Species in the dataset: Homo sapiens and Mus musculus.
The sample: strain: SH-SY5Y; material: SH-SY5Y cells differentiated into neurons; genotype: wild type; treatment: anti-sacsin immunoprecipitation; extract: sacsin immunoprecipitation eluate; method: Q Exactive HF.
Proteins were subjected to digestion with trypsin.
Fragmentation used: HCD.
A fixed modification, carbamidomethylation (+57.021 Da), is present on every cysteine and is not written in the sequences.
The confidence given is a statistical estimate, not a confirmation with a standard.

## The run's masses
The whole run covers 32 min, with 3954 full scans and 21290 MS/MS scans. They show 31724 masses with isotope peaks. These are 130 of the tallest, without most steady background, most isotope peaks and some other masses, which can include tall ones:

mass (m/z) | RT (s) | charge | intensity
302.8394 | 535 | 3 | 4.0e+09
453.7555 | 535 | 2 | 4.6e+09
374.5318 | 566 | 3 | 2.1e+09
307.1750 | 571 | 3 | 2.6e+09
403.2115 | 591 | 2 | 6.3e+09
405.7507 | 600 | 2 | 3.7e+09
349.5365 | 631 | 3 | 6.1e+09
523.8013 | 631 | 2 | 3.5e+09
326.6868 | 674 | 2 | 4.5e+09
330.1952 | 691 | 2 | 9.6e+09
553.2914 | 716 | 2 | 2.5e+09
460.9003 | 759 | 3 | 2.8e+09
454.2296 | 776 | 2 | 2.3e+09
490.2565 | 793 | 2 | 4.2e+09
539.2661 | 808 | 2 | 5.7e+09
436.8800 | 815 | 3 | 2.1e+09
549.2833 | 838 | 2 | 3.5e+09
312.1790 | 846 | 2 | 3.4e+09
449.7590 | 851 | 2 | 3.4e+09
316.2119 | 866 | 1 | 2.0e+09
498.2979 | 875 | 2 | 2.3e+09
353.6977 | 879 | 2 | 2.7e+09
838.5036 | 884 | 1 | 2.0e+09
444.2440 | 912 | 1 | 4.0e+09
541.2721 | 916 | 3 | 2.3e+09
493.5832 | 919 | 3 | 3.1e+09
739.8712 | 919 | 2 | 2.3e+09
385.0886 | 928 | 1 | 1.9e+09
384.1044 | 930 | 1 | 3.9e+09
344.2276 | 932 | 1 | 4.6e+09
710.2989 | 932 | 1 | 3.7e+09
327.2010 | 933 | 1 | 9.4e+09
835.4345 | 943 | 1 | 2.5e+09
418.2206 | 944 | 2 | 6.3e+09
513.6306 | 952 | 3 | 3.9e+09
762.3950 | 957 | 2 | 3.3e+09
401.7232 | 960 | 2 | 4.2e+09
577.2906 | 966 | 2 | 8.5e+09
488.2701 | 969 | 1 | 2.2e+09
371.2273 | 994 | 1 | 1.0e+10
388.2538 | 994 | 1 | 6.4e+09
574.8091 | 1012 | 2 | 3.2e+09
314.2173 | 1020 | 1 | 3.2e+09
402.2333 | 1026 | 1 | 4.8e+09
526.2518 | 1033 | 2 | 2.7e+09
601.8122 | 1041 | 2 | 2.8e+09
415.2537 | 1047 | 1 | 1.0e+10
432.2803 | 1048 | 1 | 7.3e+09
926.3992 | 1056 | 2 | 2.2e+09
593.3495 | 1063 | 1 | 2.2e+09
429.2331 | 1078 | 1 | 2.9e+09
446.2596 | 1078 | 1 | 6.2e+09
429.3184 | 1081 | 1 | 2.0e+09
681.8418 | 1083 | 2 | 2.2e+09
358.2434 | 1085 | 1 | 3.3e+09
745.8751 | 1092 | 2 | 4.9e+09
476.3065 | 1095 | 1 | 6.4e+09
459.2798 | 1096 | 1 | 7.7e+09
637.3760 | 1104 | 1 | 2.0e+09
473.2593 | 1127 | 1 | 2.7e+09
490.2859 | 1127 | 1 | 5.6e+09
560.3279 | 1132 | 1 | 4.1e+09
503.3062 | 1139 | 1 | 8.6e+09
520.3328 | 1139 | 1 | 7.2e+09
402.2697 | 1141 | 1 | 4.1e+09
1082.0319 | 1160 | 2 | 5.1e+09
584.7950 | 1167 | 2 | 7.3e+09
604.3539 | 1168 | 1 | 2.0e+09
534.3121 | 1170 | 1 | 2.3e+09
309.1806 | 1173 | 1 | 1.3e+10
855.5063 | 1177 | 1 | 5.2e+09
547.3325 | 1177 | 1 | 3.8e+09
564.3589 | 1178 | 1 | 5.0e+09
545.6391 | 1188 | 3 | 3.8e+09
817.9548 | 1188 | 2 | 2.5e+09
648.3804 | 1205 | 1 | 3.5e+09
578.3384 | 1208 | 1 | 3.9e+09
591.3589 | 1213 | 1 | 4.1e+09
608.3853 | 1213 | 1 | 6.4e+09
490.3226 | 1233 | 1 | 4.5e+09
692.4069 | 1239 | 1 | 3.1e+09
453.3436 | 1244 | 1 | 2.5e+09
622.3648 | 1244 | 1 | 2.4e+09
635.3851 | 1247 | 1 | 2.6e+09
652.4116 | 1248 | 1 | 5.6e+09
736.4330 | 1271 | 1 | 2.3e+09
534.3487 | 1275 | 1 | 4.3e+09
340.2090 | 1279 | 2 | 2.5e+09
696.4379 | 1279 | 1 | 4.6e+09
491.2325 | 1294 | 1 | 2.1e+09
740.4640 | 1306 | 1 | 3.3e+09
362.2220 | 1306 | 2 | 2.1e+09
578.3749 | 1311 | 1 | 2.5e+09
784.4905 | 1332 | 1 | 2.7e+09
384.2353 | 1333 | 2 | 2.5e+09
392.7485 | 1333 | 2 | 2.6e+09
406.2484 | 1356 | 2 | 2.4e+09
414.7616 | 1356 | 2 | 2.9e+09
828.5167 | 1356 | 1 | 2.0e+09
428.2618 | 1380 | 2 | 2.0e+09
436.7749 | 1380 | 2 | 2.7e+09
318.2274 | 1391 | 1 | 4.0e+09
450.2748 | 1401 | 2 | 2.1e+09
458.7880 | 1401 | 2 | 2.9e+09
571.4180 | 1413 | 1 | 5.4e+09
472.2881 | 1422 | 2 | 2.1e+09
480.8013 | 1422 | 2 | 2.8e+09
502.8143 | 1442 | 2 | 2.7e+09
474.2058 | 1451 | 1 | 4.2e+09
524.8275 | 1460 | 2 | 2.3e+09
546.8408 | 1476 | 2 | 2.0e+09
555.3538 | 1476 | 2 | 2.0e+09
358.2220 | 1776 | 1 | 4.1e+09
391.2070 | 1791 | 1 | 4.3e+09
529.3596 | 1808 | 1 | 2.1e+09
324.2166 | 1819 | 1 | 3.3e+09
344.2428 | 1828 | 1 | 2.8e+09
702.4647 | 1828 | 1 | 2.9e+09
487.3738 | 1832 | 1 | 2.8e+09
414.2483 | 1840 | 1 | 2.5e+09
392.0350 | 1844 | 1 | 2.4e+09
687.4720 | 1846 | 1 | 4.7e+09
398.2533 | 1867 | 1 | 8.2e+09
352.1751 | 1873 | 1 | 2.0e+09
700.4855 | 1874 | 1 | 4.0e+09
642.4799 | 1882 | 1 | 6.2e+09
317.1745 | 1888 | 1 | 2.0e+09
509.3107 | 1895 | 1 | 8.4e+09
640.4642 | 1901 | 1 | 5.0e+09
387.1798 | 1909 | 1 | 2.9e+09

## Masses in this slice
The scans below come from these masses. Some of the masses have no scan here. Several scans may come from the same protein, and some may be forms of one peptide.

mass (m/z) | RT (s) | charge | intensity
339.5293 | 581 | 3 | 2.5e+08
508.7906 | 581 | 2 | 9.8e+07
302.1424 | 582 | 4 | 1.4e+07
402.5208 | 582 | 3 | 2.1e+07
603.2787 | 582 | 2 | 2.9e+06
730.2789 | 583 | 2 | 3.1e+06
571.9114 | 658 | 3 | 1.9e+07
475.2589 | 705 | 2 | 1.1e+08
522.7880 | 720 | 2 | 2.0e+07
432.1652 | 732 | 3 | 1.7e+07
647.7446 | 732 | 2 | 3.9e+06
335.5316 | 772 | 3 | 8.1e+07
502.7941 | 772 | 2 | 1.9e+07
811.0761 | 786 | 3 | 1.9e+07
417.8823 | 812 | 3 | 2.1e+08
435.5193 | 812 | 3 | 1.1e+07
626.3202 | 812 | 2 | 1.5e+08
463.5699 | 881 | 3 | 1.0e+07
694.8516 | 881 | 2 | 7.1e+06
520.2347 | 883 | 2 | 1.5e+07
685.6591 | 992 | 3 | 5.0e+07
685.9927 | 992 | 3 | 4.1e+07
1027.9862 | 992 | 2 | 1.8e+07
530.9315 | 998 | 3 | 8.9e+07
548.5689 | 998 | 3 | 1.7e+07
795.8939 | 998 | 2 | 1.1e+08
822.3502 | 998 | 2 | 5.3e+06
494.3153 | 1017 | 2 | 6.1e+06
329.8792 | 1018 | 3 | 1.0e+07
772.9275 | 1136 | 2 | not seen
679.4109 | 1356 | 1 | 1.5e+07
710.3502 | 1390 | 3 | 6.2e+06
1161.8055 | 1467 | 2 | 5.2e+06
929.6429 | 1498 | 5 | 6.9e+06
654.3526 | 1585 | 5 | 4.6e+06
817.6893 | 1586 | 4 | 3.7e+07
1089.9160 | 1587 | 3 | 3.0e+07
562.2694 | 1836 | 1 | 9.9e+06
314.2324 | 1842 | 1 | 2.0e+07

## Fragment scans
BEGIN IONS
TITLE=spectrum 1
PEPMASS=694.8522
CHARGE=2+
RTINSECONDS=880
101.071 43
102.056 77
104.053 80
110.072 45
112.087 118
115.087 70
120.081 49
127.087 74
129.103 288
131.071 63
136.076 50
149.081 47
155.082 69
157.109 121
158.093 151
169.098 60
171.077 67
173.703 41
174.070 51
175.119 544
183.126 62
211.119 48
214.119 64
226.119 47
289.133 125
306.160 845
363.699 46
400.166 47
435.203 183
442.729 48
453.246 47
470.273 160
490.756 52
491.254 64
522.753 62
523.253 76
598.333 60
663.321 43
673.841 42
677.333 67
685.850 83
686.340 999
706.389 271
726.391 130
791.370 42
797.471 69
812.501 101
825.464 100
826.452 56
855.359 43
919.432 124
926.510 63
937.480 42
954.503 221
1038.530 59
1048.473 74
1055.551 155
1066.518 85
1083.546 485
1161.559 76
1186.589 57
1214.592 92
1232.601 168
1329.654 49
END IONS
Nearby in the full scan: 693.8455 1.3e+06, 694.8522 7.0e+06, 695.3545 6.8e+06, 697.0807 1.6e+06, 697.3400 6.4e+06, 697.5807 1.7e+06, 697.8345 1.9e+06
Annotated peaks: 101.071: Q immonium; 102.056: E immonium; 104.053: M immonium; 112.087: R-NH3 immonium; 157.109: y_1-H2O; 158.093: y_1-NH3; 175.119: y_1; 211.119: b_2-NH3; 289.133: y_2-NH3; 306.160: y_2; 363.699: b_6(2+); 435.203: y_3; 453.246: b_4-NH3; 470.273: b_4; 598.333: b_5; 663.321: y_5; 685.850: precursor-H2O(2+); 686.340: precursor-NH3(2+); 726.391: b_6; 791.370: y_6; 825.464: b_7; 919.432: y_7; 926.510: a_8; 937.480: b_8-NH3; 954.503: b_8; 1048.473: y_8; 1055.551: a_9; 1066.518: b_9-NH3; 1083.546: b_9; 1161.559: y_9; 1186.589: a_10; 1214.592: b_10; 1232.601: y_10
Possible identities:
1. RALEQQVEEMR	very strong

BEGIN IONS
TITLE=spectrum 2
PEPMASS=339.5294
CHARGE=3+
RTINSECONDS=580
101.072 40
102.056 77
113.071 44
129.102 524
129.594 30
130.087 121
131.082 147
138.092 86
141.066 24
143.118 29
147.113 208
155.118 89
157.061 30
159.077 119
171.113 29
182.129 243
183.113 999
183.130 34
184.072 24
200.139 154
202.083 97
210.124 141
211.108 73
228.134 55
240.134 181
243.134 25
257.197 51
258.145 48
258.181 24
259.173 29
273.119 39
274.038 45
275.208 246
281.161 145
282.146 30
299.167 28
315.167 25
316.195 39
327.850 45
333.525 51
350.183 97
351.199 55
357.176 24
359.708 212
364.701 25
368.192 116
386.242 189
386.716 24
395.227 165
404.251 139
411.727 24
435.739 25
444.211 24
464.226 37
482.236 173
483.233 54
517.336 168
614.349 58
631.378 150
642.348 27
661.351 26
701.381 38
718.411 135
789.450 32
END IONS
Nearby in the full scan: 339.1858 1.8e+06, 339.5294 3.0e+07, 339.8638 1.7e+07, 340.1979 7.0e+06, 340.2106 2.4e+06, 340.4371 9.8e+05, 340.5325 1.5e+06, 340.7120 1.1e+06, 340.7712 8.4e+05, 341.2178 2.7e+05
Annotated peaks: 101.072: a_1; 102.056: E immonium; 129.102: y_1-H2O; 129.594: y_2-NH3(2+); 130.087: y_1-NH3; 131.082: internal AS-CO; 141.066: internal AS-H2O; 143.118: internal VA-CO; 147.113: y_1; 159.077: internal AS; 171.113: internal VA; 184.072: internal SN-H2O; 200.139: a_2; 202.083: internal SN; 210.124: b_2-H2O; 211.108: b_2-NH3; 228.134: b_2; 240.134: internal EK-H2O; 243.134: internal LE; 257.197: y_2-H2O; 258.145: internal EK; 258.181: y_2-NH3; 259.173: y_4(2+); 273.119: internal ASN; 275.208: y_2; 281.161: b_3-H2O; 282.146: b_3-NH3; 315.167: internal SNL; 316.195: y_5(2+); 333.525: precursor-H2O(3+); 351.199: y_6-NH3(2+); 357.176: internal NLE; 359.708: y_6(2+); 368.192: b_4-H2O; 386.242: y_3-H2O; 386.716: y_7-NH3(2+); 395.227: y_7(2+); 404.251: y_3; 435.739: b_8(2+); 444.211: internal SNLE; 482.236: b_5-H2O; 517.336: y_4; 614.349: y_5-NH3; 631.378: y_5; 701.381: y_6-NH3; 718.411: y_6; 789.450: y_7
Possible identities:
1. QVASNLEKK	very strong

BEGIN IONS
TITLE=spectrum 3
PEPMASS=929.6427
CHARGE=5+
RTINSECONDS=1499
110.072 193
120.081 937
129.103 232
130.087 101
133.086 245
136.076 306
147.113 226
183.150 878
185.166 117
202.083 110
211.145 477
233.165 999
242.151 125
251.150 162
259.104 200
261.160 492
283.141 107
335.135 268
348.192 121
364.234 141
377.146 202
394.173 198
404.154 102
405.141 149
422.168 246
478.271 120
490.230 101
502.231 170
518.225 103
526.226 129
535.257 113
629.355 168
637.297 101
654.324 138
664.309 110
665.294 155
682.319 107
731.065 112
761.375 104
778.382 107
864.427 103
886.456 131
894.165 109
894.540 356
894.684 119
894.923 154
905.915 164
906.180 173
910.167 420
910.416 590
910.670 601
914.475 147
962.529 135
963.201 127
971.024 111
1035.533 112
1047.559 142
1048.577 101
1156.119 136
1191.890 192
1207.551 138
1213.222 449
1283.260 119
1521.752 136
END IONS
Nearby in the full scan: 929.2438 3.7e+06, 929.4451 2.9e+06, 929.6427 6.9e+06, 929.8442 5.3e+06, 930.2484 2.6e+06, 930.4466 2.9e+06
Annotated peaks: 110.072: H immonium; 120.081: F immonium; 129.103: y_1-H2O; 130.087: y_1-NH3; 136.076: Y immonium; 147.113: y_1; 233.165: a_2; 259.104: internal SNG; 261.160: b_2; 335.135: internal NGY; 348.192: b_3; 377.146: internal DNF; 422.168: internal SNGY; 478.271: y_4; 502.231: b_5-NH3; 654.324: a_6; 664.309: b_6-H2O; 665.294: b_6-NH3; 682.319: b_6; 761.375: y_13(2+); 778.382: b_7-NH3; 886.456: y_15(2+); 962.529: y_8; 1213.222: y_31(3+); 1283.260: y_33(3+); 1521.752: y_13
Possible identities:
1. FLSNGYIPIP(+15.99)GQQDKDNFQETMEAMHIMGFSHEEILSMLK selected as M+2	moderate
2. FLSNGYIPIPGQQDKDNFQETM(+15.99)EAMHIMGFSHEEILSMLK selected as M+2	very weak
3. FLSNGYIPIPGQQDKDNFQETMEAM(+15.99)HIMGFSHEEILSMLK selected as M+2	very weak
Localization is not certain.

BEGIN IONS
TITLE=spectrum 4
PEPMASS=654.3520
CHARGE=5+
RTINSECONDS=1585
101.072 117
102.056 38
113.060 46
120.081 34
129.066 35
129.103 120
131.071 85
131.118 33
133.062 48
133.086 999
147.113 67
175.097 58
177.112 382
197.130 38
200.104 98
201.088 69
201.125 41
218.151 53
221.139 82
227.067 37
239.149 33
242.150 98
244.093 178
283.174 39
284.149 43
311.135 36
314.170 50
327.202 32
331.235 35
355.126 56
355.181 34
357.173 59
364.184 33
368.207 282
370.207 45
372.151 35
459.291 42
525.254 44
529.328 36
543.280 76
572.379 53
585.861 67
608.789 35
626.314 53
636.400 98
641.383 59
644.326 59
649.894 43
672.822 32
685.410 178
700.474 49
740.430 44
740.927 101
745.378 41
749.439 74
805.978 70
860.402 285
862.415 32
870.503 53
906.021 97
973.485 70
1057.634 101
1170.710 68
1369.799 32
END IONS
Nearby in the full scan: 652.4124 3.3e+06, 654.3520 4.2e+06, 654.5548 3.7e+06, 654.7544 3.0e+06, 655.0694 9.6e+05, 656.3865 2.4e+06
Annotated peaks: 101.072: Q immonium; 102.056: E immonium; 129.103: y_1-H2O; 147.113: y_1; 201.125: y_2-NH3; 218.151: y_2; 314.170: internal IAE; 331.235: y_3; 364.184: b_7-H2O(2+); 372.151: internal QDQ; 459.291: y_4; 543.280: b_5; 572.379: y_5; 585.861: y_10(2+); 608.789: b_11(2+); 626.314: b_6-H2O; 641.383: y_11-NH3(2+); 644.326: b_6; 649.894: y_11(2+); 672.822: b_12(2+); 685.410: y_12(2+); 700.474: y_6; 740.430: y_13-H2O(2+); 740.927: y_13-NH3(2+); 745.378: b_7; 749.439: y_13(2+); 805.978: y_14(2+); 860.402: b_8; 870.503: y_15(2+); 906.021: y_16(2+); 973.485: b_9; 1057.634: y_9; 1170.710: y_10; 1369.799: y_12
Possible identities:
1. KLDGETTDLQDQIAELQAQIDELKLQLAK	very strong

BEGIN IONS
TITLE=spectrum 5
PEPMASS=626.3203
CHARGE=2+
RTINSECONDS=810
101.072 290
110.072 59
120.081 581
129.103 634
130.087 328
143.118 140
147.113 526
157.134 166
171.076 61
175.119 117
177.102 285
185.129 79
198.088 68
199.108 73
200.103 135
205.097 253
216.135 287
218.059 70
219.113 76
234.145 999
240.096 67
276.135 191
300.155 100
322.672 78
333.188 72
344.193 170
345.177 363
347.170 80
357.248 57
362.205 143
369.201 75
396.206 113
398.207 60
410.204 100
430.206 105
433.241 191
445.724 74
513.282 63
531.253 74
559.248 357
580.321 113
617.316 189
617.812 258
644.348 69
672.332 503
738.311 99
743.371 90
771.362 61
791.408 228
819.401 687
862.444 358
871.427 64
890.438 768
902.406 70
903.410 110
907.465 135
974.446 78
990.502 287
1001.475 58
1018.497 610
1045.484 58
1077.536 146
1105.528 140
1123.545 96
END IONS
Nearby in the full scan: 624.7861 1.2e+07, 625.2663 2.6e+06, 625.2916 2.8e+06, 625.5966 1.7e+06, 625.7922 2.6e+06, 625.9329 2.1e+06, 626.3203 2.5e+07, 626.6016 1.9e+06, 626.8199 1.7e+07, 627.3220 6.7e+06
Annotated peaks: 101.072: Q immonium; 120.081: F immonium; 129.103: y_1-H2O; 130.087: y_1-NH3; 147.113: y_1; 200.103: internal AQ; 216.135: y_2-H2O; 219.113: internal FA; 234.145: y_2; 344.193: y_3-H2O; 345.177: y_3-NH3; 347.170: internal FAQ; 362.205: y_3; 410.204: b_7(2+); 430.206: b_4; 433.241: y_4; 445.724: b_8(2+); 531.253: a_5; 559.248: b_5; 617.316: precursor-H2O(2+); 617.812: precursor-NH3(2+); 672.332: b_6; 791.408: a_7; 819.401: b_7; 862.444: a_8; 890.438: b_8; 990.502: a_9; 1001.475: b_9-NH3; 1018.497: b_9; 1077.536: a_10; 1105.528: b_10
Possible identities:
1. ASRDEIFAQSK	very strong

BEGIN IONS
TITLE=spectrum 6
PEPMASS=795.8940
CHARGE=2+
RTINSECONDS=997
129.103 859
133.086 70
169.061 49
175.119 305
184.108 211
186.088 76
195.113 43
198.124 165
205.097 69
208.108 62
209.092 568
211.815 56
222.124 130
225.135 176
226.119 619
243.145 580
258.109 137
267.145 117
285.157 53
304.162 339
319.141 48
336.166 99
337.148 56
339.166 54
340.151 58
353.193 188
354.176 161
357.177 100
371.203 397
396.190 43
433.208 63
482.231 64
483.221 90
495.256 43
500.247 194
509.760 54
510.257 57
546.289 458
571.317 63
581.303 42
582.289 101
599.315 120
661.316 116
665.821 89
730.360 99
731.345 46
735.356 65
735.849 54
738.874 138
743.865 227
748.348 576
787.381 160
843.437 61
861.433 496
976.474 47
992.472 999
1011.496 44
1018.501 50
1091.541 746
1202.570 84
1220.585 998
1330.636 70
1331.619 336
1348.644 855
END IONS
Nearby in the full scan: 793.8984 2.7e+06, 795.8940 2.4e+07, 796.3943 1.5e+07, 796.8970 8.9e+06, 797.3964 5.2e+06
Annotated peaks: 175.119: y_1; 225.135: b_2-H2O; 226.119: b_2-NH3; 243.145: b_2; 258.109: internal QE; 304.162: y_2; 339.166: internal QEV-H2O; 353.193: b_3-H2O; 354.176: b_3-NH3; 357.177: internal QEV; 371.203: b_3; 433.208: y_3; 482.231: b_4-H2O; 483.221: b_4-NH3; 500.247: b_4; 546.289: y_4; 571.317: a_5; 581.303: b_5-H2O; 582.289: b_5-NH3; 599.315: b_5; 661.316: y_5; 665.821: y_11-H2O(2+); 730.360: b_6; 738.874: y_12(2+); 748.348: y_6; 787.381: precursor-NH3(2+); 843.437: b_7; 861.433: y_7; 992.472: y_8; 1091.541: y_9; 1202.570: y_10-H2O; 1220.585: y_10; 1330.636: y_11-H2O; 1331.619: y_11-NH3; 1348.644: y_11
Possible identities:
1. NKQEVMISDLEER	very strong

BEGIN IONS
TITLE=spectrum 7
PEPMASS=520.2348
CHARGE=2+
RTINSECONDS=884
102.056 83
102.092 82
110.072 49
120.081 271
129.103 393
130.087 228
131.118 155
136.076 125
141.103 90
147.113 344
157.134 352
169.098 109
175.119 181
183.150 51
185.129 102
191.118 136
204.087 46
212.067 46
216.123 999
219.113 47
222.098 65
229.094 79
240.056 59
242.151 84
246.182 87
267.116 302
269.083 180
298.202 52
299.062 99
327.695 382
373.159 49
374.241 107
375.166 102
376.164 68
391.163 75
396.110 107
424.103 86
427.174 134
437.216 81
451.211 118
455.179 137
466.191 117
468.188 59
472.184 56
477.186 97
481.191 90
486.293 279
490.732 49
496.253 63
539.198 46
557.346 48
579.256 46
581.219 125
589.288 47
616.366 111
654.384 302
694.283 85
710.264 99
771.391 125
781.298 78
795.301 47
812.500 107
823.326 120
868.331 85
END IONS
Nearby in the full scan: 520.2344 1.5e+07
Annotated peaks: 102.056: E immonium; 129.103: y_1-H2O; 130.087: y_1-NH3; 147.113: y_1; 242.151: b_2; 246.182: y_2; 374.241: y_4; 396.110: a_3; 424.103: b_3; 455.179: y_8-NH3(2+); 616.366: y_6; 781.298: y_7-NH3
Possible identities:
1. LQELEGAVK plus an iron(III) ion in place of three protons (+52.911 Da), site not determined	strong

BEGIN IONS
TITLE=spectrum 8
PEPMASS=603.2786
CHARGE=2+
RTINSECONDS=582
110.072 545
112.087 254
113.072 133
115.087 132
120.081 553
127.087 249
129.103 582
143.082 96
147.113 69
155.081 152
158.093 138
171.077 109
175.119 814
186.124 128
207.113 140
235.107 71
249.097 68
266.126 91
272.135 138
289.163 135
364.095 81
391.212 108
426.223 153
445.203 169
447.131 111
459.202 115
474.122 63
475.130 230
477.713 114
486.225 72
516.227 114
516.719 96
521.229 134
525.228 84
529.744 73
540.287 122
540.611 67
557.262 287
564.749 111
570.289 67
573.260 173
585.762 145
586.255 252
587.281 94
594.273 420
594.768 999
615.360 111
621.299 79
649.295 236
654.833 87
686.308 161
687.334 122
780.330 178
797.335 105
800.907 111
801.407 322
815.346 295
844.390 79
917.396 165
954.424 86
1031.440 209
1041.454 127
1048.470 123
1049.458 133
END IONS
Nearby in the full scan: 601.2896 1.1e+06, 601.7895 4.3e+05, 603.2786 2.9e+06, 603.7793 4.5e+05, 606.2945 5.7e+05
Annotated peaks: 110.072: H immonium; 112.087: R-NH3 immonium; 120.081: F immonium; 158.093: y_1-NH3; 175.119: y_1; 207.113: a_2; 235.107: b_2; 272.135: y_2-NH3; 289.163: y_2; 391.212: b_3; 426.223: y_3; 459.202: b_7(2+); 477.713: y_7-NH3(2+); 486.225: y_7(2+); 516.227: b_8(2+); 521.229: y_8-NH3(2+); 529.744: y_8(2+); 557.262: y_4; 594.273: precursor-H2O(2+); 594.768: precursor-NH3(2+); 621.299: a_5; 649.295: b_5; 686.308: y_5; 780.330: b_6; 797.335: y_6-H2O; 815.346: y_6; 917.396: b_7; 954.424: y_7-NH3; 1031.440: b_8; 1041.454: y_8-NH3
Possible identities:
1. FSREEMHNR	very strong

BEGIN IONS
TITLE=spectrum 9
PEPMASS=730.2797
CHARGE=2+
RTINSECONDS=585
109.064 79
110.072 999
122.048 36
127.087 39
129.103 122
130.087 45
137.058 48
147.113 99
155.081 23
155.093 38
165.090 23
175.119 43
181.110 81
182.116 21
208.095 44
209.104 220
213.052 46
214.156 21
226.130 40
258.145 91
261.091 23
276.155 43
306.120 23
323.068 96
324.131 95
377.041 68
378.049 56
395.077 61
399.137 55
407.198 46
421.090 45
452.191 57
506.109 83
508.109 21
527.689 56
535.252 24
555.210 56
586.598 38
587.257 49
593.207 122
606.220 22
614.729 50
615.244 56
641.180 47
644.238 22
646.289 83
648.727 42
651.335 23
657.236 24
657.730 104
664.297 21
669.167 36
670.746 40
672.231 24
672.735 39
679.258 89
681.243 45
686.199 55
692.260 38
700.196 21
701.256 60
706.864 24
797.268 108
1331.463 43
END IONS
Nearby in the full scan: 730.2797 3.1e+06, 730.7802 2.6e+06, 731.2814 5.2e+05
Annotated peaks: -
Possible identities: none found

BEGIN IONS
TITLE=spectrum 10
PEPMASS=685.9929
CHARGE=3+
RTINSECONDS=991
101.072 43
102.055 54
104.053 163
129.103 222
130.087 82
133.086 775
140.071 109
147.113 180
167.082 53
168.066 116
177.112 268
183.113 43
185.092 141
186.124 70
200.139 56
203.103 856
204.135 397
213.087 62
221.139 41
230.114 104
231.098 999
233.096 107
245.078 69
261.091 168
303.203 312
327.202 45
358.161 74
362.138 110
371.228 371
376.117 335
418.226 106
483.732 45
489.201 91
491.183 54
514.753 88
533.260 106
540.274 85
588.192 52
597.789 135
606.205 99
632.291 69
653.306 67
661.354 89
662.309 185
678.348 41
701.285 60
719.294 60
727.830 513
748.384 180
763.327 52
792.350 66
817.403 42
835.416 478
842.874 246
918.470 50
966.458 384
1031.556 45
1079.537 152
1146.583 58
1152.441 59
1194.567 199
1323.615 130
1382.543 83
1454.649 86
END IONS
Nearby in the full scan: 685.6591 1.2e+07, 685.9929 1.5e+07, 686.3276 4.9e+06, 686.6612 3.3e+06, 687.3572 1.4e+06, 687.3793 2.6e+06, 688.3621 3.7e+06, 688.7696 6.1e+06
Annotated peaks: 101.072: a_1; 102.055: E immonium; 104.053: M immonium; 129.103: y_1-H2O; 130.087: y_1-NH3; 147.113: y_1; 186.124: y_2-H2O; 204.135: y_2; 303.203: y_3; 358.161: internal EDL; 418.226: y_4; 483.732: y_9(2+); 489.201: internal EDLM; 533.260: y_5; 540.274: y_10(2+); 597.789: y_11(2+); 653.306: y_12-H2O(2+); 661.354: y_6; 662.309: y_12(2+); 748.384: y_7; 817.403: y_8-H2O; 835.416: y_8; 966.458: y_9; 1079.537: y_10; 1194.567: y_11; 1323.615: y_12
Possible identities:
1. QLRADM(+15.99)EDLMSSKDDVGK selected as M+2	very strong

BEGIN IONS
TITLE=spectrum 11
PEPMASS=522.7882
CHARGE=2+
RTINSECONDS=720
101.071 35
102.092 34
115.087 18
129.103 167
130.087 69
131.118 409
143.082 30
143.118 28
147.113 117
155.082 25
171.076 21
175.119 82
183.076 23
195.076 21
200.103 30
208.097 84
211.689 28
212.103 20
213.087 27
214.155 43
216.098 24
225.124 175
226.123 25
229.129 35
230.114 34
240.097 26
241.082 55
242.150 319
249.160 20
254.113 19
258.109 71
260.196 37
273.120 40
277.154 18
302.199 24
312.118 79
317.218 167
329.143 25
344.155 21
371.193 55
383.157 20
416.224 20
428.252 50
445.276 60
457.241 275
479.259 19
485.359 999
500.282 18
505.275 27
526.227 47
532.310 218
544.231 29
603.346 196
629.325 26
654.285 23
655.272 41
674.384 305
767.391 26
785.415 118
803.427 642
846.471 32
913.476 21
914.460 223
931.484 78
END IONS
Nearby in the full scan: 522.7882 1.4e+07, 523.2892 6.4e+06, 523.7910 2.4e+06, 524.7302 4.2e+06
Annotated peaks: 101.071: Q immonium; 115.087: internal AA-CO; 129.103: y_1-H2O; 130.087: y_1-NH3; 143.082: internal AA; 147.113: y_1; 212.103: internal AAS-H2O; 214.155: a_2; 216.098: internal SQ; 225.124: b_2-NH3; 230.114: internal AAS; 240.097: internal QE-H2O; 242.150: b_2; 258.109: internal QE; 260.196: y_2; 273.120: internal SQG; 317.218: y_3; 329.143: internal QEA; 344.155: internal ASQG; 371.193: b_3; 428.252: y_4-NH3; 445.276: y_4; 457.241: y_9-H2O(2+); 532.310: y_5; 603.346: y_6; 674.384: y_7; 785.415: y_8-H2O; 803.427: y_8; 913.476: y_9-H2O; 914.460: y_9-NH3; 931.484: y_9
Possible identities:
1. IQEAASQGLK	very strong

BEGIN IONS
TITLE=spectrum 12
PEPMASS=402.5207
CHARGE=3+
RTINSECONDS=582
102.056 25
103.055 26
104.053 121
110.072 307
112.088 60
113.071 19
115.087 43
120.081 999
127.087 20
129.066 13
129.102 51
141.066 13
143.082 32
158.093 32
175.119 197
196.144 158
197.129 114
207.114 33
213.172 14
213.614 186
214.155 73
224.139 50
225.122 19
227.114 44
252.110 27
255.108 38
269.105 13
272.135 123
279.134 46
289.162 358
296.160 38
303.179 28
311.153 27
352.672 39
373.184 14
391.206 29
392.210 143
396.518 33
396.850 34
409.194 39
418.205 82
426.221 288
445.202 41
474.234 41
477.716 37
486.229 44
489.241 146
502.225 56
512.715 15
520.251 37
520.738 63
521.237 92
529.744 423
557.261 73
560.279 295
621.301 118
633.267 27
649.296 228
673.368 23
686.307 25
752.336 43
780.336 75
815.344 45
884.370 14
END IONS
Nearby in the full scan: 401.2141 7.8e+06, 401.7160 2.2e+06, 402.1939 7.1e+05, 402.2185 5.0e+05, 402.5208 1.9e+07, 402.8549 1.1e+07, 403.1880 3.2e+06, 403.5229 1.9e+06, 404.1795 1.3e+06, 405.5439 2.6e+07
Same neutral mass as scan 8, in a different charge state and at about the same time. Shared peaks include that scan's y_1, y_2, y_3, y_4, y_5, y_6, y_7(2+) and y_8(2+).
Annotated peaks: 102.056: E immonium; 104.053: M immonium; 110.072: H immonium; 112.088: R-NH3 immonium; 120.081: F immonium; 158.093: y_1-NH3; 175.119: y_1; 207.114: a_2; 213.614: y_3(2+); 252.110: internal HN; 269.105: internal MH; 272.135: y_2-NH3; 279.134: y_4(2+); 289.162: y_2; 373.184: internal SRE; 391.206: b_3; 396.518: precursor-H2O(3+); 396.850: precursor-NH3(3+); 409.194: y_3-NH3; 426.221: y_3; 477.716: y_7-NH3(2+); 486.229: y_7(2+); 502.225: internal SREE; 520.251: b_4; 520.738: y_8-H2O(2+); 529.744: y_8(2+); 557.261: y_4; 621.301: a_5; 649.296: b_5; 686.307: y_5; 752.336: a_6; 780.336: b_6; 815.344: y_6
Possible identities:
1. FSREEMHNR	very strong

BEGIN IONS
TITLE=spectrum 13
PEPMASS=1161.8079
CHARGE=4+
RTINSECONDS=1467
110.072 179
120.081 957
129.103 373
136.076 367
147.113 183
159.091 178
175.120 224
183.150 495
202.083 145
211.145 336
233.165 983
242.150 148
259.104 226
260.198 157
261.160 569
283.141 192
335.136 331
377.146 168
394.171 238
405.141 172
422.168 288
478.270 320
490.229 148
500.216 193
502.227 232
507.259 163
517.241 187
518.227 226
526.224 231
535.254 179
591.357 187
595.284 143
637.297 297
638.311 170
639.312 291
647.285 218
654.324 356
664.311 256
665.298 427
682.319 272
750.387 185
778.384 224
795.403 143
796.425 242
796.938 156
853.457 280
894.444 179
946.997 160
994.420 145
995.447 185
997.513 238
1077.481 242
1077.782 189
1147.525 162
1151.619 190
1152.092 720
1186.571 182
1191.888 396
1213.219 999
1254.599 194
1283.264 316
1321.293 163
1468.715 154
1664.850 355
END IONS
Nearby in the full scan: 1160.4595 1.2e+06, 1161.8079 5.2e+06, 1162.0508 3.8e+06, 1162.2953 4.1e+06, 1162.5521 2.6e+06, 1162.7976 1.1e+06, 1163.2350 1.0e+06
Annotated peaks: 110.072: H immonium; 120.081: F immonium; 129.103: y_1-H2O; 136.076: Y immonium; 147.113: y_1; 183.150: internal IP-CO; 202.083: internal SN; 211.145: internal IP; 233.165: a_2; 259.104: internal SNG; 260.198: y_2; 261.160: b_2; 283.141: internal PGQ; 335.136: internal NGY; 377.146: internal DNF; 422.168: internal SNGY; 478.270: y_4; 502.227: b_5-NH3; 526.224: internal PGQQD; 591.357: y_5; 654.324: a_6; 664.311: b_6-H2O; 665.298: b_6-NH3; 682.319: b_6; 778.384: b_7-NH3; 795.403: b_7; 894.444: y_15(2+); 995.447: y_25(3+); 1213.219: y_31(3+); 1283.264: y_33(3+)
Possible identities:
1. FLSNGYIPIPGQQDKDNFQETMEAMHIM(+15.99)GFSHEEILSMLK selected as M+2	weak
2. FLSNGYIPIP(+15.99)GQQDKDNFQETMEAMHIMGFSHEEILSMLK selected as M+2	very weak
Localization is not certain.

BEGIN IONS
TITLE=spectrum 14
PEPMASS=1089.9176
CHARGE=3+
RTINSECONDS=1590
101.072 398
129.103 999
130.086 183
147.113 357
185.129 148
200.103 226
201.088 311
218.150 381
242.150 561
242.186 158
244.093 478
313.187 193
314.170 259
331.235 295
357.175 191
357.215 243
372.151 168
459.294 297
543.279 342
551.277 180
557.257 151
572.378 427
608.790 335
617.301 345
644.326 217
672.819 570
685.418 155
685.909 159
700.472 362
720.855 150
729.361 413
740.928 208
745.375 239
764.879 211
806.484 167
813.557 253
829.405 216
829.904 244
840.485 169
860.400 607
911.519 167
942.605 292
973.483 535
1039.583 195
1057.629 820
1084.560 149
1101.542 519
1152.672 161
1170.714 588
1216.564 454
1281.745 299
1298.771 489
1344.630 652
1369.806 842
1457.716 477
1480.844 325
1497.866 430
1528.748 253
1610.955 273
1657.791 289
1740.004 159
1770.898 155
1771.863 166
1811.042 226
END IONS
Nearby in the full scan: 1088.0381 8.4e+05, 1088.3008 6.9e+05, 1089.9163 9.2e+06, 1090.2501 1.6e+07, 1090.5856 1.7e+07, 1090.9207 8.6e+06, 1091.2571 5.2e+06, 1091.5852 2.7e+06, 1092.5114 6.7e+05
The same neutral mass as scan 4, in a different charge state and at about the same time. Shared peaks include that scan's y_2, y_3, y_4, y_5, y_6, y_9, y_10 and y_12.
Annotated peaks: 101.072: Q immonium; 129.103: y_1-H2O; 130.086: y_1-NH3; 147.113: y_1; 185.129: internal IA; 200.103: internal QA; 201.088: internal AE; 218.150: y_2; 242.150: internal LQ; 242.186: b_2; 244.093: internal QD; 313.187: internal QIA; 314.170: internal IAE; 331.235: y_3; 357.175: internal DLQ; 357.215: b_3; 372.151: internal QDQ; 459.294: y_4; 543.279: b_5; 551.277: b_10(2+); 572.378: y_5; 608.790: b_11(2+); 644.326: b_6; 672.819: b_12(2+); 700.472: y_6; 720.855: b_13-NH3(2+); 729.361: b_13(2+); 740.928: y_13-NH3(2+); 745.375: b_7; 764.879: b_14(2+); 813.557: y_7; 829.405: b_15(2+); 829.904: b_15(2+)+i; 860.400: b_8; 942.605: y_8; 973.483: b_9; 1057.629: y_9; 1101.542: b_10; 1170.714: y_10; 1216.564: b_11; 1281.745: y_11-NH3; 1298.771: y_11; 1344.630: b_12; 1369.806: y_12; 1457.716: b_13; 1480.844: y_13-NH3; 1497.866: y_13; 1528.748: b_14; 1610.955: y_14; 1657.791: b_15; 1740.004: y_15; 1811.042: y_16
Possible identities:
1. KLDGETTDLQDQIAELQAQIDELKLQLAK	very strong

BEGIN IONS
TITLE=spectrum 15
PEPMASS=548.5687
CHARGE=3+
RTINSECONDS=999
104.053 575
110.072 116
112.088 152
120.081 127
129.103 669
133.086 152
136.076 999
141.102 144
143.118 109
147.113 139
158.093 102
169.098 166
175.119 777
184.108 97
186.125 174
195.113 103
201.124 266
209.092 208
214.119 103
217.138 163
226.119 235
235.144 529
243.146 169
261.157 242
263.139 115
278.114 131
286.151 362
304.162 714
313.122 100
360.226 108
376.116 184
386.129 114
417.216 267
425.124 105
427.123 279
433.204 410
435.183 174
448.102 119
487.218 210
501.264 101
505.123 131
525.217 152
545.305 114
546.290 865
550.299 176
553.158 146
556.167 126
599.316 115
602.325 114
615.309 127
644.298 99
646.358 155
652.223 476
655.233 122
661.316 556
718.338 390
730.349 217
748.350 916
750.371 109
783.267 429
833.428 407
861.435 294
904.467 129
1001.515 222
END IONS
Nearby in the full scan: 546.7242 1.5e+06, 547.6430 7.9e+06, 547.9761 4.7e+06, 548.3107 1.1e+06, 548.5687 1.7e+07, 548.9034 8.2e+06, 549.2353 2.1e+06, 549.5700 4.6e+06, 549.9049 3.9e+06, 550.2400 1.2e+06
Against scan 6, this peptide measures about 52.91 Da heavier. Recurring here: scan 6's b_2, y_1, y_2, y_3, y_4, y_5, y_6 and y_7. Shifted by that mass: scan 6's b_4 to 553.158, b_5 to 652.223, b_6 to 783.267.
Annotated peaks: 104.053: M immonium; 112.088: R-NH3 immonium; 158.093: y_1-NH3; 175.119: y_1; 201.124: internal IS; 226.119: b_2-NH3; 243.146: b_2; 286.151: y_2-H2O; 304.162: y_2; 433.204: y_3; 546.290: y_4; 553.158: b_4; 652.223: b_5; 661.316: y_5; 748.350: y_6; 783.267: b_6; 861.435: y_7
Possible identities:
1. NKQEVMISDLEER with an iron(III) ion in place of three protons (+52.911 Da); the site is not settled	strong

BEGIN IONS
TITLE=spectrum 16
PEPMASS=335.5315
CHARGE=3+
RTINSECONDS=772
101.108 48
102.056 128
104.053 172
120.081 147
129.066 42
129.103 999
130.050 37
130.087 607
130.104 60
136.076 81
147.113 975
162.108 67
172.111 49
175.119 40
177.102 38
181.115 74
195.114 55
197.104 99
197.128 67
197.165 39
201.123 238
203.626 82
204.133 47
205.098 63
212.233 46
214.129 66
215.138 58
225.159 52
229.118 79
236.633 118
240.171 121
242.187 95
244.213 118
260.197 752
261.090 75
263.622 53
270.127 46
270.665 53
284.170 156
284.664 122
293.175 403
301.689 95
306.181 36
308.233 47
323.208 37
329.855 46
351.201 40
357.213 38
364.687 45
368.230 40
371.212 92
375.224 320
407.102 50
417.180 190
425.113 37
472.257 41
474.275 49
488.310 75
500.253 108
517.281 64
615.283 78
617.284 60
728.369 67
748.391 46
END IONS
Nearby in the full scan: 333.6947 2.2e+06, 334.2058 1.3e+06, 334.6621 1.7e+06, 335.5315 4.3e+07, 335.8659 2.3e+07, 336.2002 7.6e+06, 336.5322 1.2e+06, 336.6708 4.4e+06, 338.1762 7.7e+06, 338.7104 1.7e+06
Annotated peaks: 101.108: a_1; 102.056: E immonium; 104.053: M immonium; 129.103: b_2(2+); 130.087: y_1-NH3; 147.113: y_1; 201.123: internal ID-CO; 229.118: internal ID; 240.171: b_2-NH3; 242.187: y_2-H2O; 260.197: y_2; 261.090: internal ME; 329.855: precursor-NH3(3+); 357.213: y_3-H2O; 364.687: b_6-NH3(2+); 371.212: b_3-NH3; 375.224: y_3; 488.310: y_4; 500.253: b_4-NH3; 517.281: b_4; 728.369: b_6-NH3; 748.391: y_6
Possible identities:
1. KKMEIDLK	very strong

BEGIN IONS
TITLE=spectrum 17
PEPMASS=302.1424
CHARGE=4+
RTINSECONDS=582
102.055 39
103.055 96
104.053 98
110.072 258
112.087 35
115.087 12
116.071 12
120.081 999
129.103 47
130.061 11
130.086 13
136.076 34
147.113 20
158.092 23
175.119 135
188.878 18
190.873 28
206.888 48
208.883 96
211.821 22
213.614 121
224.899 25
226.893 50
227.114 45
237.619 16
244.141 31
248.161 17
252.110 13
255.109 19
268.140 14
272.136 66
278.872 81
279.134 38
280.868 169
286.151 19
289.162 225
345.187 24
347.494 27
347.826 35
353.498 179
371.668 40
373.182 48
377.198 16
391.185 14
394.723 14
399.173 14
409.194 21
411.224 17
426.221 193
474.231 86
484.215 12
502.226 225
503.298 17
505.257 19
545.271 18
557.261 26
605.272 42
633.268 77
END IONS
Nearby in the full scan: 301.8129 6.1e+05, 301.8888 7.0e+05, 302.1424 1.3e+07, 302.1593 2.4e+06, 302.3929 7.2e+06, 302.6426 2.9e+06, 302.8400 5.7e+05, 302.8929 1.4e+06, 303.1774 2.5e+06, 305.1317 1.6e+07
Same neutral mass as scan 12, in a different charge state and at about the same time. The peaks in common include that scan's y_1, y_2, y_3, y_3(2+), y_4 and y_4(2+).
Annotated peaks: 102.055: E immonium; 104.053: M immonium; 110.072: H immonium; 112.087: R-NH3 immonium; 120.081: F immonium; 158.092: y_1-NH3; 175.119: y_1; 213.614: y_3(2+); 244.141: internal SR; 252.110: internal HN; 268.140: internal RE-H2O; 272.136: y_2-NH3; 279.134: y_4(2+); 286.151: internal RE; 289.162: y_2; 353.498: y_8(3+); 373.182: internal SRE; 399.173: y_6-H2O(2+); 409.194: y_3-NH3; 426.221: y_3; 502.226: internal SREE; 557.261: y_4
Possible identities:
1. FSREEMHNR	very strong

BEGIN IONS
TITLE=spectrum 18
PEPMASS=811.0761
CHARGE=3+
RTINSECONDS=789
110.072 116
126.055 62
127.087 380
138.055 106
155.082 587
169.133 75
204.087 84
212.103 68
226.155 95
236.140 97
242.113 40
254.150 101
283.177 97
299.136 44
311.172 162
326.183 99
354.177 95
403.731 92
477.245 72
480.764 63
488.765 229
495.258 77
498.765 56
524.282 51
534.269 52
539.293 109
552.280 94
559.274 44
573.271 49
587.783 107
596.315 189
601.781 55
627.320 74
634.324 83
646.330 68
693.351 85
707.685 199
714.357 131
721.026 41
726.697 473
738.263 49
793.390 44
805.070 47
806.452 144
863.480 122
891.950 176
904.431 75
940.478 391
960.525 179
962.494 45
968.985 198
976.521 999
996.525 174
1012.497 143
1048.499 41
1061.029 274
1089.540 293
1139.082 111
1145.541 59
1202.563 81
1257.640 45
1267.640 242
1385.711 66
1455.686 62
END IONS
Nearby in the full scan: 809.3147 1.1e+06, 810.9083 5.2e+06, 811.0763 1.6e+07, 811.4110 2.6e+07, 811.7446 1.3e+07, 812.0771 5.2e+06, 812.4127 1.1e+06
Annotated peaks: 110.072: H immonium; 127.087: a_2; 155.082: b_2; 226.155: a_3; 236.140: b_3-H2O; 242.113: internal GPS; 254.150: b_3; 283.177: a_4; 299.136: internal GPSG; 311.172: b_4; 477.245: b_6-H2O; 495.258: b_6; 524.282: a_7; 534.269: b_7-H2O; 552.280: b_7
Possible identities:
1. GPVGPSGPPGKDGTSGHPGPIGPPGPR selected as M+2	weak

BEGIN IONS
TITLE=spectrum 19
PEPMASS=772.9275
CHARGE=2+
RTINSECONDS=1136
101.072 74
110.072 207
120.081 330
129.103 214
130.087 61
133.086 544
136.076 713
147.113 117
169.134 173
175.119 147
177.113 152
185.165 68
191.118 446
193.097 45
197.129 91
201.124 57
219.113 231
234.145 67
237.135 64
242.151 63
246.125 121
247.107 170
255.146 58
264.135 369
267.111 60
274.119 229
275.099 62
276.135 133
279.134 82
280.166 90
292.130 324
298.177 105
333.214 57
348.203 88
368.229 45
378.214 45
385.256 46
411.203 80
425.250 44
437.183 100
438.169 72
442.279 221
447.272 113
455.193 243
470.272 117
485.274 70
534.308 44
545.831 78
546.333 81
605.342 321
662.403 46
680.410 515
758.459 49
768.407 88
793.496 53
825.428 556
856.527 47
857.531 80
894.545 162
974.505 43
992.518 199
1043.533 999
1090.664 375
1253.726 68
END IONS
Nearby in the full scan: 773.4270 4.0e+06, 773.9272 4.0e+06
Annotated peaks: 101.072: a_1; 110.072: H immonium; 129.103: y_1-H2O; 130.087: y_1-NH3; 136.076: Y immonium; 147.113: y_1; 234.145: y_2; 264.135: a_2; 274.119: b_2-H2O; 280.166: internal PVT-H2O; 292.130: b_2; 298.177: internal PVT; 333.214: y_3; 348.203: internal PLH; 437.183: b_3-H2O; 438.169: b_3-NH3; 447.272: internal PLHV; 455.193: b_3; 470.272: y_4; 534.308: internal PLHVS; 545.831: y_10(2+); 546.333: y_10(2+)+i; 662.403: y_6-H2O; 680.410: y_6; 793.496: y_7; 894.545: y_8; 1090.664: y_10; 1253.726: y_11
Possible identities:
1. QYYPVTIPLHVSK	very strong

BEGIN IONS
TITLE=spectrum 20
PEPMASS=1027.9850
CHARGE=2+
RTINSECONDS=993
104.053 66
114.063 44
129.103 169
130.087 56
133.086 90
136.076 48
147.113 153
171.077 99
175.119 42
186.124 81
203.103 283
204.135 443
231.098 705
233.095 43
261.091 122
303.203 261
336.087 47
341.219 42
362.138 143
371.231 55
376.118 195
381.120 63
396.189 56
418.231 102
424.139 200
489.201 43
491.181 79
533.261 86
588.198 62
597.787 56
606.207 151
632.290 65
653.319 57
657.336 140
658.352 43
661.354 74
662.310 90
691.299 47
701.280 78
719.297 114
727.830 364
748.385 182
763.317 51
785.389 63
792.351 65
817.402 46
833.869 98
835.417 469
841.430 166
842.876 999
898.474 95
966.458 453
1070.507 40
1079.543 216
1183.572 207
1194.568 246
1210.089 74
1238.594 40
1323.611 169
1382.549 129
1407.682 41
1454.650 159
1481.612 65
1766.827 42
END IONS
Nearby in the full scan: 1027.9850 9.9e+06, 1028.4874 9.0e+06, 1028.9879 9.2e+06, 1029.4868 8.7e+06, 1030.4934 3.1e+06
Annotated peaks: 104.053: M immonium; 129.103: y_1-H2O; 130.087: y_1-NH3; 147.113: y_1; 186.124: y_2-H2O; 204.135: y_2; 303.203: y_3; 418.231: y_4; 489.201: internal EDLM; 533.261: y_5; 597.787: y_11(2+); 661.354: y_6; 662.310: y_12(2+); 748.385: y_7; 817.402: y_8-H2O; 835.417: y_8; 966.458: y_9; 1079.543: y_10; 1194.568: y_11; 1323.611: y_12
Possible identities:
1. QLRADM(+15.99)EDLMSSKDDVGK selected as M+1	very strong

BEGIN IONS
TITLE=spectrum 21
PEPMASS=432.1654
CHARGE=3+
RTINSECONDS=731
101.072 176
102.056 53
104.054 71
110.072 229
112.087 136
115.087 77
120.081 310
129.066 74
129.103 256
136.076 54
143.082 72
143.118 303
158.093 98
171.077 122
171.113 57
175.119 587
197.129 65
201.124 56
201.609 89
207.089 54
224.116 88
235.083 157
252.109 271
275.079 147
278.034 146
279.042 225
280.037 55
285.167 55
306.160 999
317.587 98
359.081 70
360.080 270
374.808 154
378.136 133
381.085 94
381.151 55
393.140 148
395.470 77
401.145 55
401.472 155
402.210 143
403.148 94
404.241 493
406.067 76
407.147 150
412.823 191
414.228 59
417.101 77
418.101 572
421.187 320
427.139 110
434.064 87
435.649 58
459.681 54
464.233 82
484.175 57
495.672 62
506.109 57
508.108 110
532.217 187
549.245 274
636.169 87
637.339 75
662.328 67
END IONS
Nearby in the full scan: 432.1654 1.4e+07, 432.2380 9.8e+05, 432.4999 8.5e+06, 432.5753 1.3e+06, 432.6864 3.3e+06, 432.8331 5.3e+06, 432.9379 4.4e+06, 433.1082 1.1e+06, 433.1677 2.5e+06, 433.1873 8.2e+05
Annotated peaks: 101.072: Q immonium; 104.054: M immonium; 110.072: H immonium; 112.087: R-NH3 immonium; 158.093: y_1-NH3; 175.119: y_1; 224.116: a_2; 235.083: b_2-NH3; 252.109: b_2; 306.160: y_2; 406.067: a_3; 421.187: y_3; 434.064: b_3; 532.217: y_4-NH3; 549.245: y_4; 662.328: y_5
Possible identities:
1. NHEAQIQDMR + an iron(III) ion in place of three protons (+52.911 Da) (site open)	strong

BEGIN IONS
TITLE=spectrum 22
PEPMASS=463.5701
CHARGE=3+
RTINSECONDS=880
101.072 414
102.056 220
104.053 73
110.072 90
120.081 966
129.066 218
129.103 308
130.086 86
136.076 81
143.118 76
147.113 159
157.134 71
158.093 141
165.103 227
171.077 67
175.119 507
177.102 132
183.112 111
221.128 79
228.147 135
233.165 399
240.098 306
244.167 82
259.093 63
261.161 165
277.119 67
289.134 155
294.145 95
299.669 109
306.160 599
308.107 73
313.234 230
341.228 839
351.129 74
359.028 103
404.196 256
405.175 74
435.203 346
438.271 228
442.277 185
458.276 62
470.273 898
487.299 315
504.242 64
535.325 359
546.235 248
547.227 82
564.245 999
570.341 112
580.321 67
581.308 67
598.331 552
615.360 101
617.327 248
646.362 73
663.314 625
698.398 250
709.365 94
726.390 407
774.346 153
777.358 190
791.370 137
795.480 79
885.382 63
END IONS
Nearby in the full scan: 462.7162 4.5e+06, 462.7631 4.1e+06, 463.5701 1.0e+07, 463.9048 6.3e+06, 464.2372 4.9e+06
Same neutral mass as scan 1, in a different charge state and at about the same time. The peaks in common include scan 1's b_4, b_5, b_6, y_1, y_2, y_3, y_5 and y_6.
Annotated peaks: 101.072: Q immonium; 102.056: E immonium; 104.053: M immonium; 158.093: y_1-NH3; 175.119: y_1; 228.147: b_2; 259.093: internal EE; 289.134: y_2-NH3; 299.669: b_5(2+); 306.160: y_2; 313.234: a_3; 341.228: b_3; 435.203: y_3; 442.277: a_4; 470.273: b_4; 546.235: y_4-H2O; 564.245: y_4; 570.341: a_5; 580.321: b_5-H2O; 581.308: b_5-NH3; 598.331: b_5; 663.314: y_5; 698.398: a_6; 709.365: b_6-NH3; 726.390: b_6; 774.346: y_6-NH3; 791.370: y_6
Possible identities:
1. RALEQQVEEMR	very strong

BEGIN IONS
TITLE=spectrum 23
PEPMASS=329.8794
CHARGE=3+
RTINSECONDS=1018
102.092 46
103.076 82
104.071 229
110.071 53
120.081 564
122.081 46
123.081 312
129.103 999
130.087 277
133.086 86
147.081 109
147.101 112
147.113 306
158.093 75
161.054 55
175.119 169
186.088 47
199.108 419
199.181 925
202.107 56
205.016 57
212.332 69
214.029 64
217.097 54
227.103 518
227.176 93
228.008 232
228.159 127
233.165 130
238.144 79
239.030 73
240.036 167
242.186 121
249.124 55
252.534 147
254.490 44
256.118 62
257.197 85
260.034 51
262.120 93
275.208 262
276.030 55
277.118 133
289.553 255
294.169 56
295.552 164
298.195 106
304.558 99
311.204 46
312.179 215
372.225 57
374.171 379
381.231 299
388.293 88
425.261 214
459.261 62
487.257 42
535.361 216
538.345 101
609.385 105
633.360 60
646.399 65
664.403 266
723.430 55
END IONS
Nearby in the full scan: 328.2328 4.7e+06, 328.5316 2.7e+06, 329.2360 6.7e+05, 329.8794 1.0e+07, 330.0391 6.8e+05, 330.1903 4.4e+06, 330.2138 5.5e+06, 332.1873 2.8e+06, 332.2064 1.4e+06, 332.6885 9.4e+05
Annotated peaks: 120.081: F immonium; 129.103: y_1-H2O; 130.087: y_1-NH3; 147.113: y_1; 199.181: a_2; 227.176: b_2; 254.490: y_6(3+); 257.197: y_2-H2O; 275.208: y_2; 372.225: y_6-H2O(2+); 374.171: internal PEF; 381.231: y_6(2+); 388.293: y_3; 487.257: internal IPEF; 535.361: y_4; 646.399: y_5-H2O; 664.403: y_5
Possible identities:
1. LIPEFIKK	very strong

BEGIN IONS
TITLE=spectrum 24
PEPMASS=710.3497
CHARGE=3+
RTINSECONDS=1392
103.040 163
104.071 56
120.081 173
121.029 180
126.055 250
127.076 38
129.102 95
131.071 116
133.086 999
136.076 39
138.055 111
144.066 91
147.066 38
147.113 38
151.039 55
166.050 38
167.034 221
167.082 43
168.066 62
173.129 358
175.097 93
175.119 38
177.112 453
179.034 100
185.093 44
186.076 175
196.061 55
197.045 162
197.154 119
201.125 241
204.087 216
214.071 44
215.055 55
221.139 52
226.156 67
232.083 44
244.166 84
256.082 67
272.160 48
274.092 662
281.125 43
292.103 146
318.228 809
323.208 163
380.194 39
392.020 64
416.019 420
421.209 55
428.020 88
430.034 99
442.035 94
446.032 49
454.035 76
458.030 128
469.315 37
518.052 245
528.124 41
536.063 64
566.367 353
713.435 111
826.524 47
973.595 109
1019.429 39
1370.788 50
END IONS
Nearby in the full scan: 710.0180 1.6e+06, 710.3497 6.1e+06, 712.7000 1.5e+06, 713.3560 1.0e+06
Annotated peaks: -
Possible identities: no peptide assigned

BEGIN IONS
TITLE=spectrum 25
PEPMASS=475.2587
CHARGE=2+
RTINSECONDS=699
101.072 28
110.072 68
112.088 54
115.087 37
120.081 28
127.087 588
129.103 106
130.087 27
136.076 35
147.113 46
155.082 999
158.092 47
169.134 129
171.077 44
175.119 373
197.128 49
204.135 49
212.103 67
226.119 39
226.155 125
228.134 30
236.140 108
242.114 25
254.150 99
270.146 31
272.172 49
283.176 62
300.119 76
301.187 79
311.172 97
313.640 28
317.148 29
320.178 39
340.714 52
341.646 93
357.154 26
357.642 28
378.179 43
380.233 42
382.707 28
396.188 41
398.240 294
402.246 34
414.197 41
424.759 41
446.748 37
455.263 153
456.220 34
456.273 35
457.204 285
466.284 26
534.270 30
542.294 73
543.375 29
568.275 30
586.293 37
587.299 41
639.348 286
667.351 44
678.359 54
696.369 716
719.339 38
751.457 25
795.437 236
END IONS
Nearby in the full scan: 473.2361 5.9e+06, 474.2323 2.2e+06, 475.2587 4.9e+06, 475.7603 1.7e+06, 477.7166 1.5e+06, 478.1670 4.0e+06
Annotated peaks: 127.087: a_2; 129.103: y_1-H2O; 130.087: y_1-NH3; 147.113: y_1; 155.082: b_2; 169.134: internal PV-CO; 197.128: internal PV; 204.135: y_2; 226.155: a_3; 228.134: y_5(2+); 236.140: b_3-H2O; 242.114: internal GPS; 254.150: b_3; 283.176: y_3-H2O; 301.187: y_3; 311.172: b_4; 320.178: y_7(2+); 380.233: y_4-H2O; 398.240: y_4; 446.748: y_10(2+); 455.263: y_5; 534.270: b_7-H2O; 542.294: y_6; 639.348: y_7; 678.359: y_8-H2O; 696.369: y_8; 795.437: y_9
Possible identities:
1. GPVGPSGPPGK	very strong

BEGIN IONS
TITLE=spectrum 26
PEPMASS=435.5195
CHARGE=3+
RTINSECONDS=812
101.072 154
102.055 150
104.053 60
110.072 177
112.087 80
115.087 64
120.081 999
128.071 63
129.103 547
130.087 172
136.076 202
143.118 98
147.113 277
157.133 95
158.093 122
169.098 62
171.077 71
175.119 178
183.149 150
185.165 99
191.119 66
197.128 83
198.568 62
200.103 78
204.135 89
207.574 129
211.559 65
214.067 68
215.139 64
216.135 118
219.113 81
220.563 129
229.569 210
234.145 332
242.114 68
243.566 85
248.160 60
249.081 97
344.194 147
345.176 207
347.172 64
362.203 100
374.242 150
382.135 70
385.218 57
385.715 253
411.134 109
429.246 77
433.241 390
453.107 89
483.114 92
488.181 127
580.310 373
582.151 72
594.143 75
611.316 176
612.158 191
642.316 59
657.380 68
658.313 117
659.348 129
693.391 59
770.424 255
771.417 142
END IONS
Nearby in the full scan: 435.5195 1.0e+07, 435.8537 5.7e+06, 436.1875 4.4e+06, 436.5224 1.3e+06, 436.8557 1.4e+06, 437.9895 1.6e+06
Against scan 5, this peptide measures about 52.91 Da heavier. Shared peaks include that scan's y_1, y_2, y_3 and y_4. Shifted by that mass: that scan's b_4 to 483.114, b_5 to 612.158.
Annotated peaks: 101.072: Q immonium; 102.055: E immonium; 112.087: R-NH3 immonium; 120.081: F immonium; 129.103: y_1-H2O; 130.087: y_1-NH3; 147.113: y_1; 158.093: b_3(2+); 216.135: y_2-H2O; 234.145: y_2; 344.194: y_3-H2O; 345.176: y_3-NH3; 347.172: internal FAQ; 362.203: y_3; 433.241: y_4; 483.114: b_4; 580.310: y_5; 594.143: b_5-H2O; 612.158: b_5; 693.391: y_6
Possible identities:
1. ASRDEIFAQSK and an iron(III) ion in place of three protons (+52.911 Da), position not fixed by the fragments	strong

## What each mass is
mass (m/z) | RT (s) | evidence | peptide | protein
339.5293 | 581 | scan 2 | QVASNLEKK | MYH10
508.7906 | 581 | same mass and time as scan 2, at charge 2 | QVASNLEKK | MYH10
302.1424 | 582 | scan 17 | FSREEMHNR | RFTN1
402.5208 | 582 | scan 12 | FSREEMHNR | RFTN1
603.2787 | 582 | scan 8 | FSREEMHNR | RFTN1
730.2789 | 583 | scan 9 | no label | -
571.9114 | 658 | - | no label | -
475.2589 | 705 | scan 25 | GPVGPSGPPGK | COL3A1
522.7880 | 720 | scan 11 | IQEAASQGLK | RFTN1
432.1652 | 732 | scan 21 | NHEAQIQDMR and an iron(III) ion in place of three protons (+52.911 Da), position not fixed by the fragments | MYH10
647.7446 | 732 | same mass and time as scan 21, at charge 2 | NHEAQIQDMR with an iron(III) ion in place of three protons (+52.911 Da) (unlocalised) | MYH10
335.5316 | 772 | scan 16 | KKMEIDLK | MYH10
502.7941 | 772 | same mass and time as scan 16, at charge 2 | KKMEIDLK | MYH10
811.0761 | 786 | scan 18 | GPVGPSGPPGKDGTSGHPGPIGPPGPR selected as M+2 (uncertain) | COL3A1, if the peptide is right
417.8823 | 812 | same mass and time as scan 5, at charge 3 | ASRDEIFAQSK | MYH10
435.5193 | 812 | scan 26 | ASRDEIFAQSK plus an iron(III) ion in place of three protons (+52.911 Da), site not determined | MYH10
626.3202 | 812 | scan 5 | ASRDEIFAQSK | MYH10
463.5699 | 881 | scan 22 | RALEQQVEEMR | MYH10
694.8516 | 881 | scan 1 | RALEQQVEEMR | MYH10
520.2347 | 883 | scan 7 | LQELEGAVK, carrying an iron(III) ion in place of three protons (+52.911 Da) at an undetermined site | MYH10
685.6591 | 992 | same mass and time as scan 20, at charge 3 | QLRADM(+15.99)EDLMSSKDDVGK selected as M+1 | MYH10
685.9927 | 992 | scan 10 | QLRADM(+15.99)EDLMSSKDDVGK selected as M+2 | MYH10
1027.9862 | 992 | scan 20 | QLRADM(+15.99)EDLMSSKDDVGK selected as M+1 | MYH10
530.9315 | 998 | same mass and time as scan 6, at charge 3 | NKQEVMISDLEER | MYH10
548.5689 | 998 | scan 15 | NKQEVMISDLEER with an iron(III) ion in place of three protons (+52.911 Da); the site is not settled | MYH10
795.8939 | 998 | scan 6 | NKQEVMISDLEER | MYH10
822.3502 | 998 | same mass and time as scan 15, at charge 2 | NKQEVMISDLEER, carrying an iron(III) ion in place of three protons (+52.911 Da) at an undetermined site | MYH10
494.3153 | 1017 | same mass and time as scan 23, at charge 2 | LIPEFIKK | RFTN1
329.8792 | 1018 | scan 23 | LIPEFIKK | RFTN1
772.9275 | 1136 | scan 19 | QYYPVTIPLHVSK | RFTN1
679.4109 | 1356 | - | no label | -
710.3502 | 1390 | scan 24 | no label | -
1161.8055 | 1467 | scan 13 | FLSNGYIPIPGQQDKDNFQETMEAMHIM(+15.99)GFSHEEILSMLK selected as M+2 (only a guess) | MYH10, if the peptide is right
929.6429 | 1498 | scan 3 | FLSNGYIPIP(+15.99)GQQDKDNFQETMEAMHIMGFSHEEILSMLK selected as M+2 (site uncertain) | MYH10
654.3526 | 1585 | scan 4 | KLDGETTDLQDQIAELQAQIDELKLQLAK | MYH10
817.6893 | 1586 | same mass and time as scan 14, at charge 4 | KLDGETTDLQDQIAELQAQIDELKLQLAK | MYH10
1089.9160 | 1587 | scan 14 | KLDGETTDLQDQIAELQAQIDELKLQLAK | MYH10
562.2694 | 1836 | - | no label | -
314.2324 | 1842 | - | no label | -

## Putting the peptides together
- Scans 1, 2, 3, 4, 5, 6, 7, 10, 14, 15, 16, 20, 21, 22 and 26: 10 peptides of Myosin-10 (MYH10, P35580). These scans cover residues 309-348, 1030-1042, 1059-1087, 1189-1198, 1441-1449, 1508-1525, 1535-1545, 1620-1627, 1666-1676 and 1801-1809 of its 1976 residues. Scan 13 may belong here too.
- Scans 8, 11, 12, 17, 19 and 23: 4 peptides of Raftlin (RFTN1, Q14699). These scans cover residues 140-157, 294-306 and 449-457 of its 578 residues.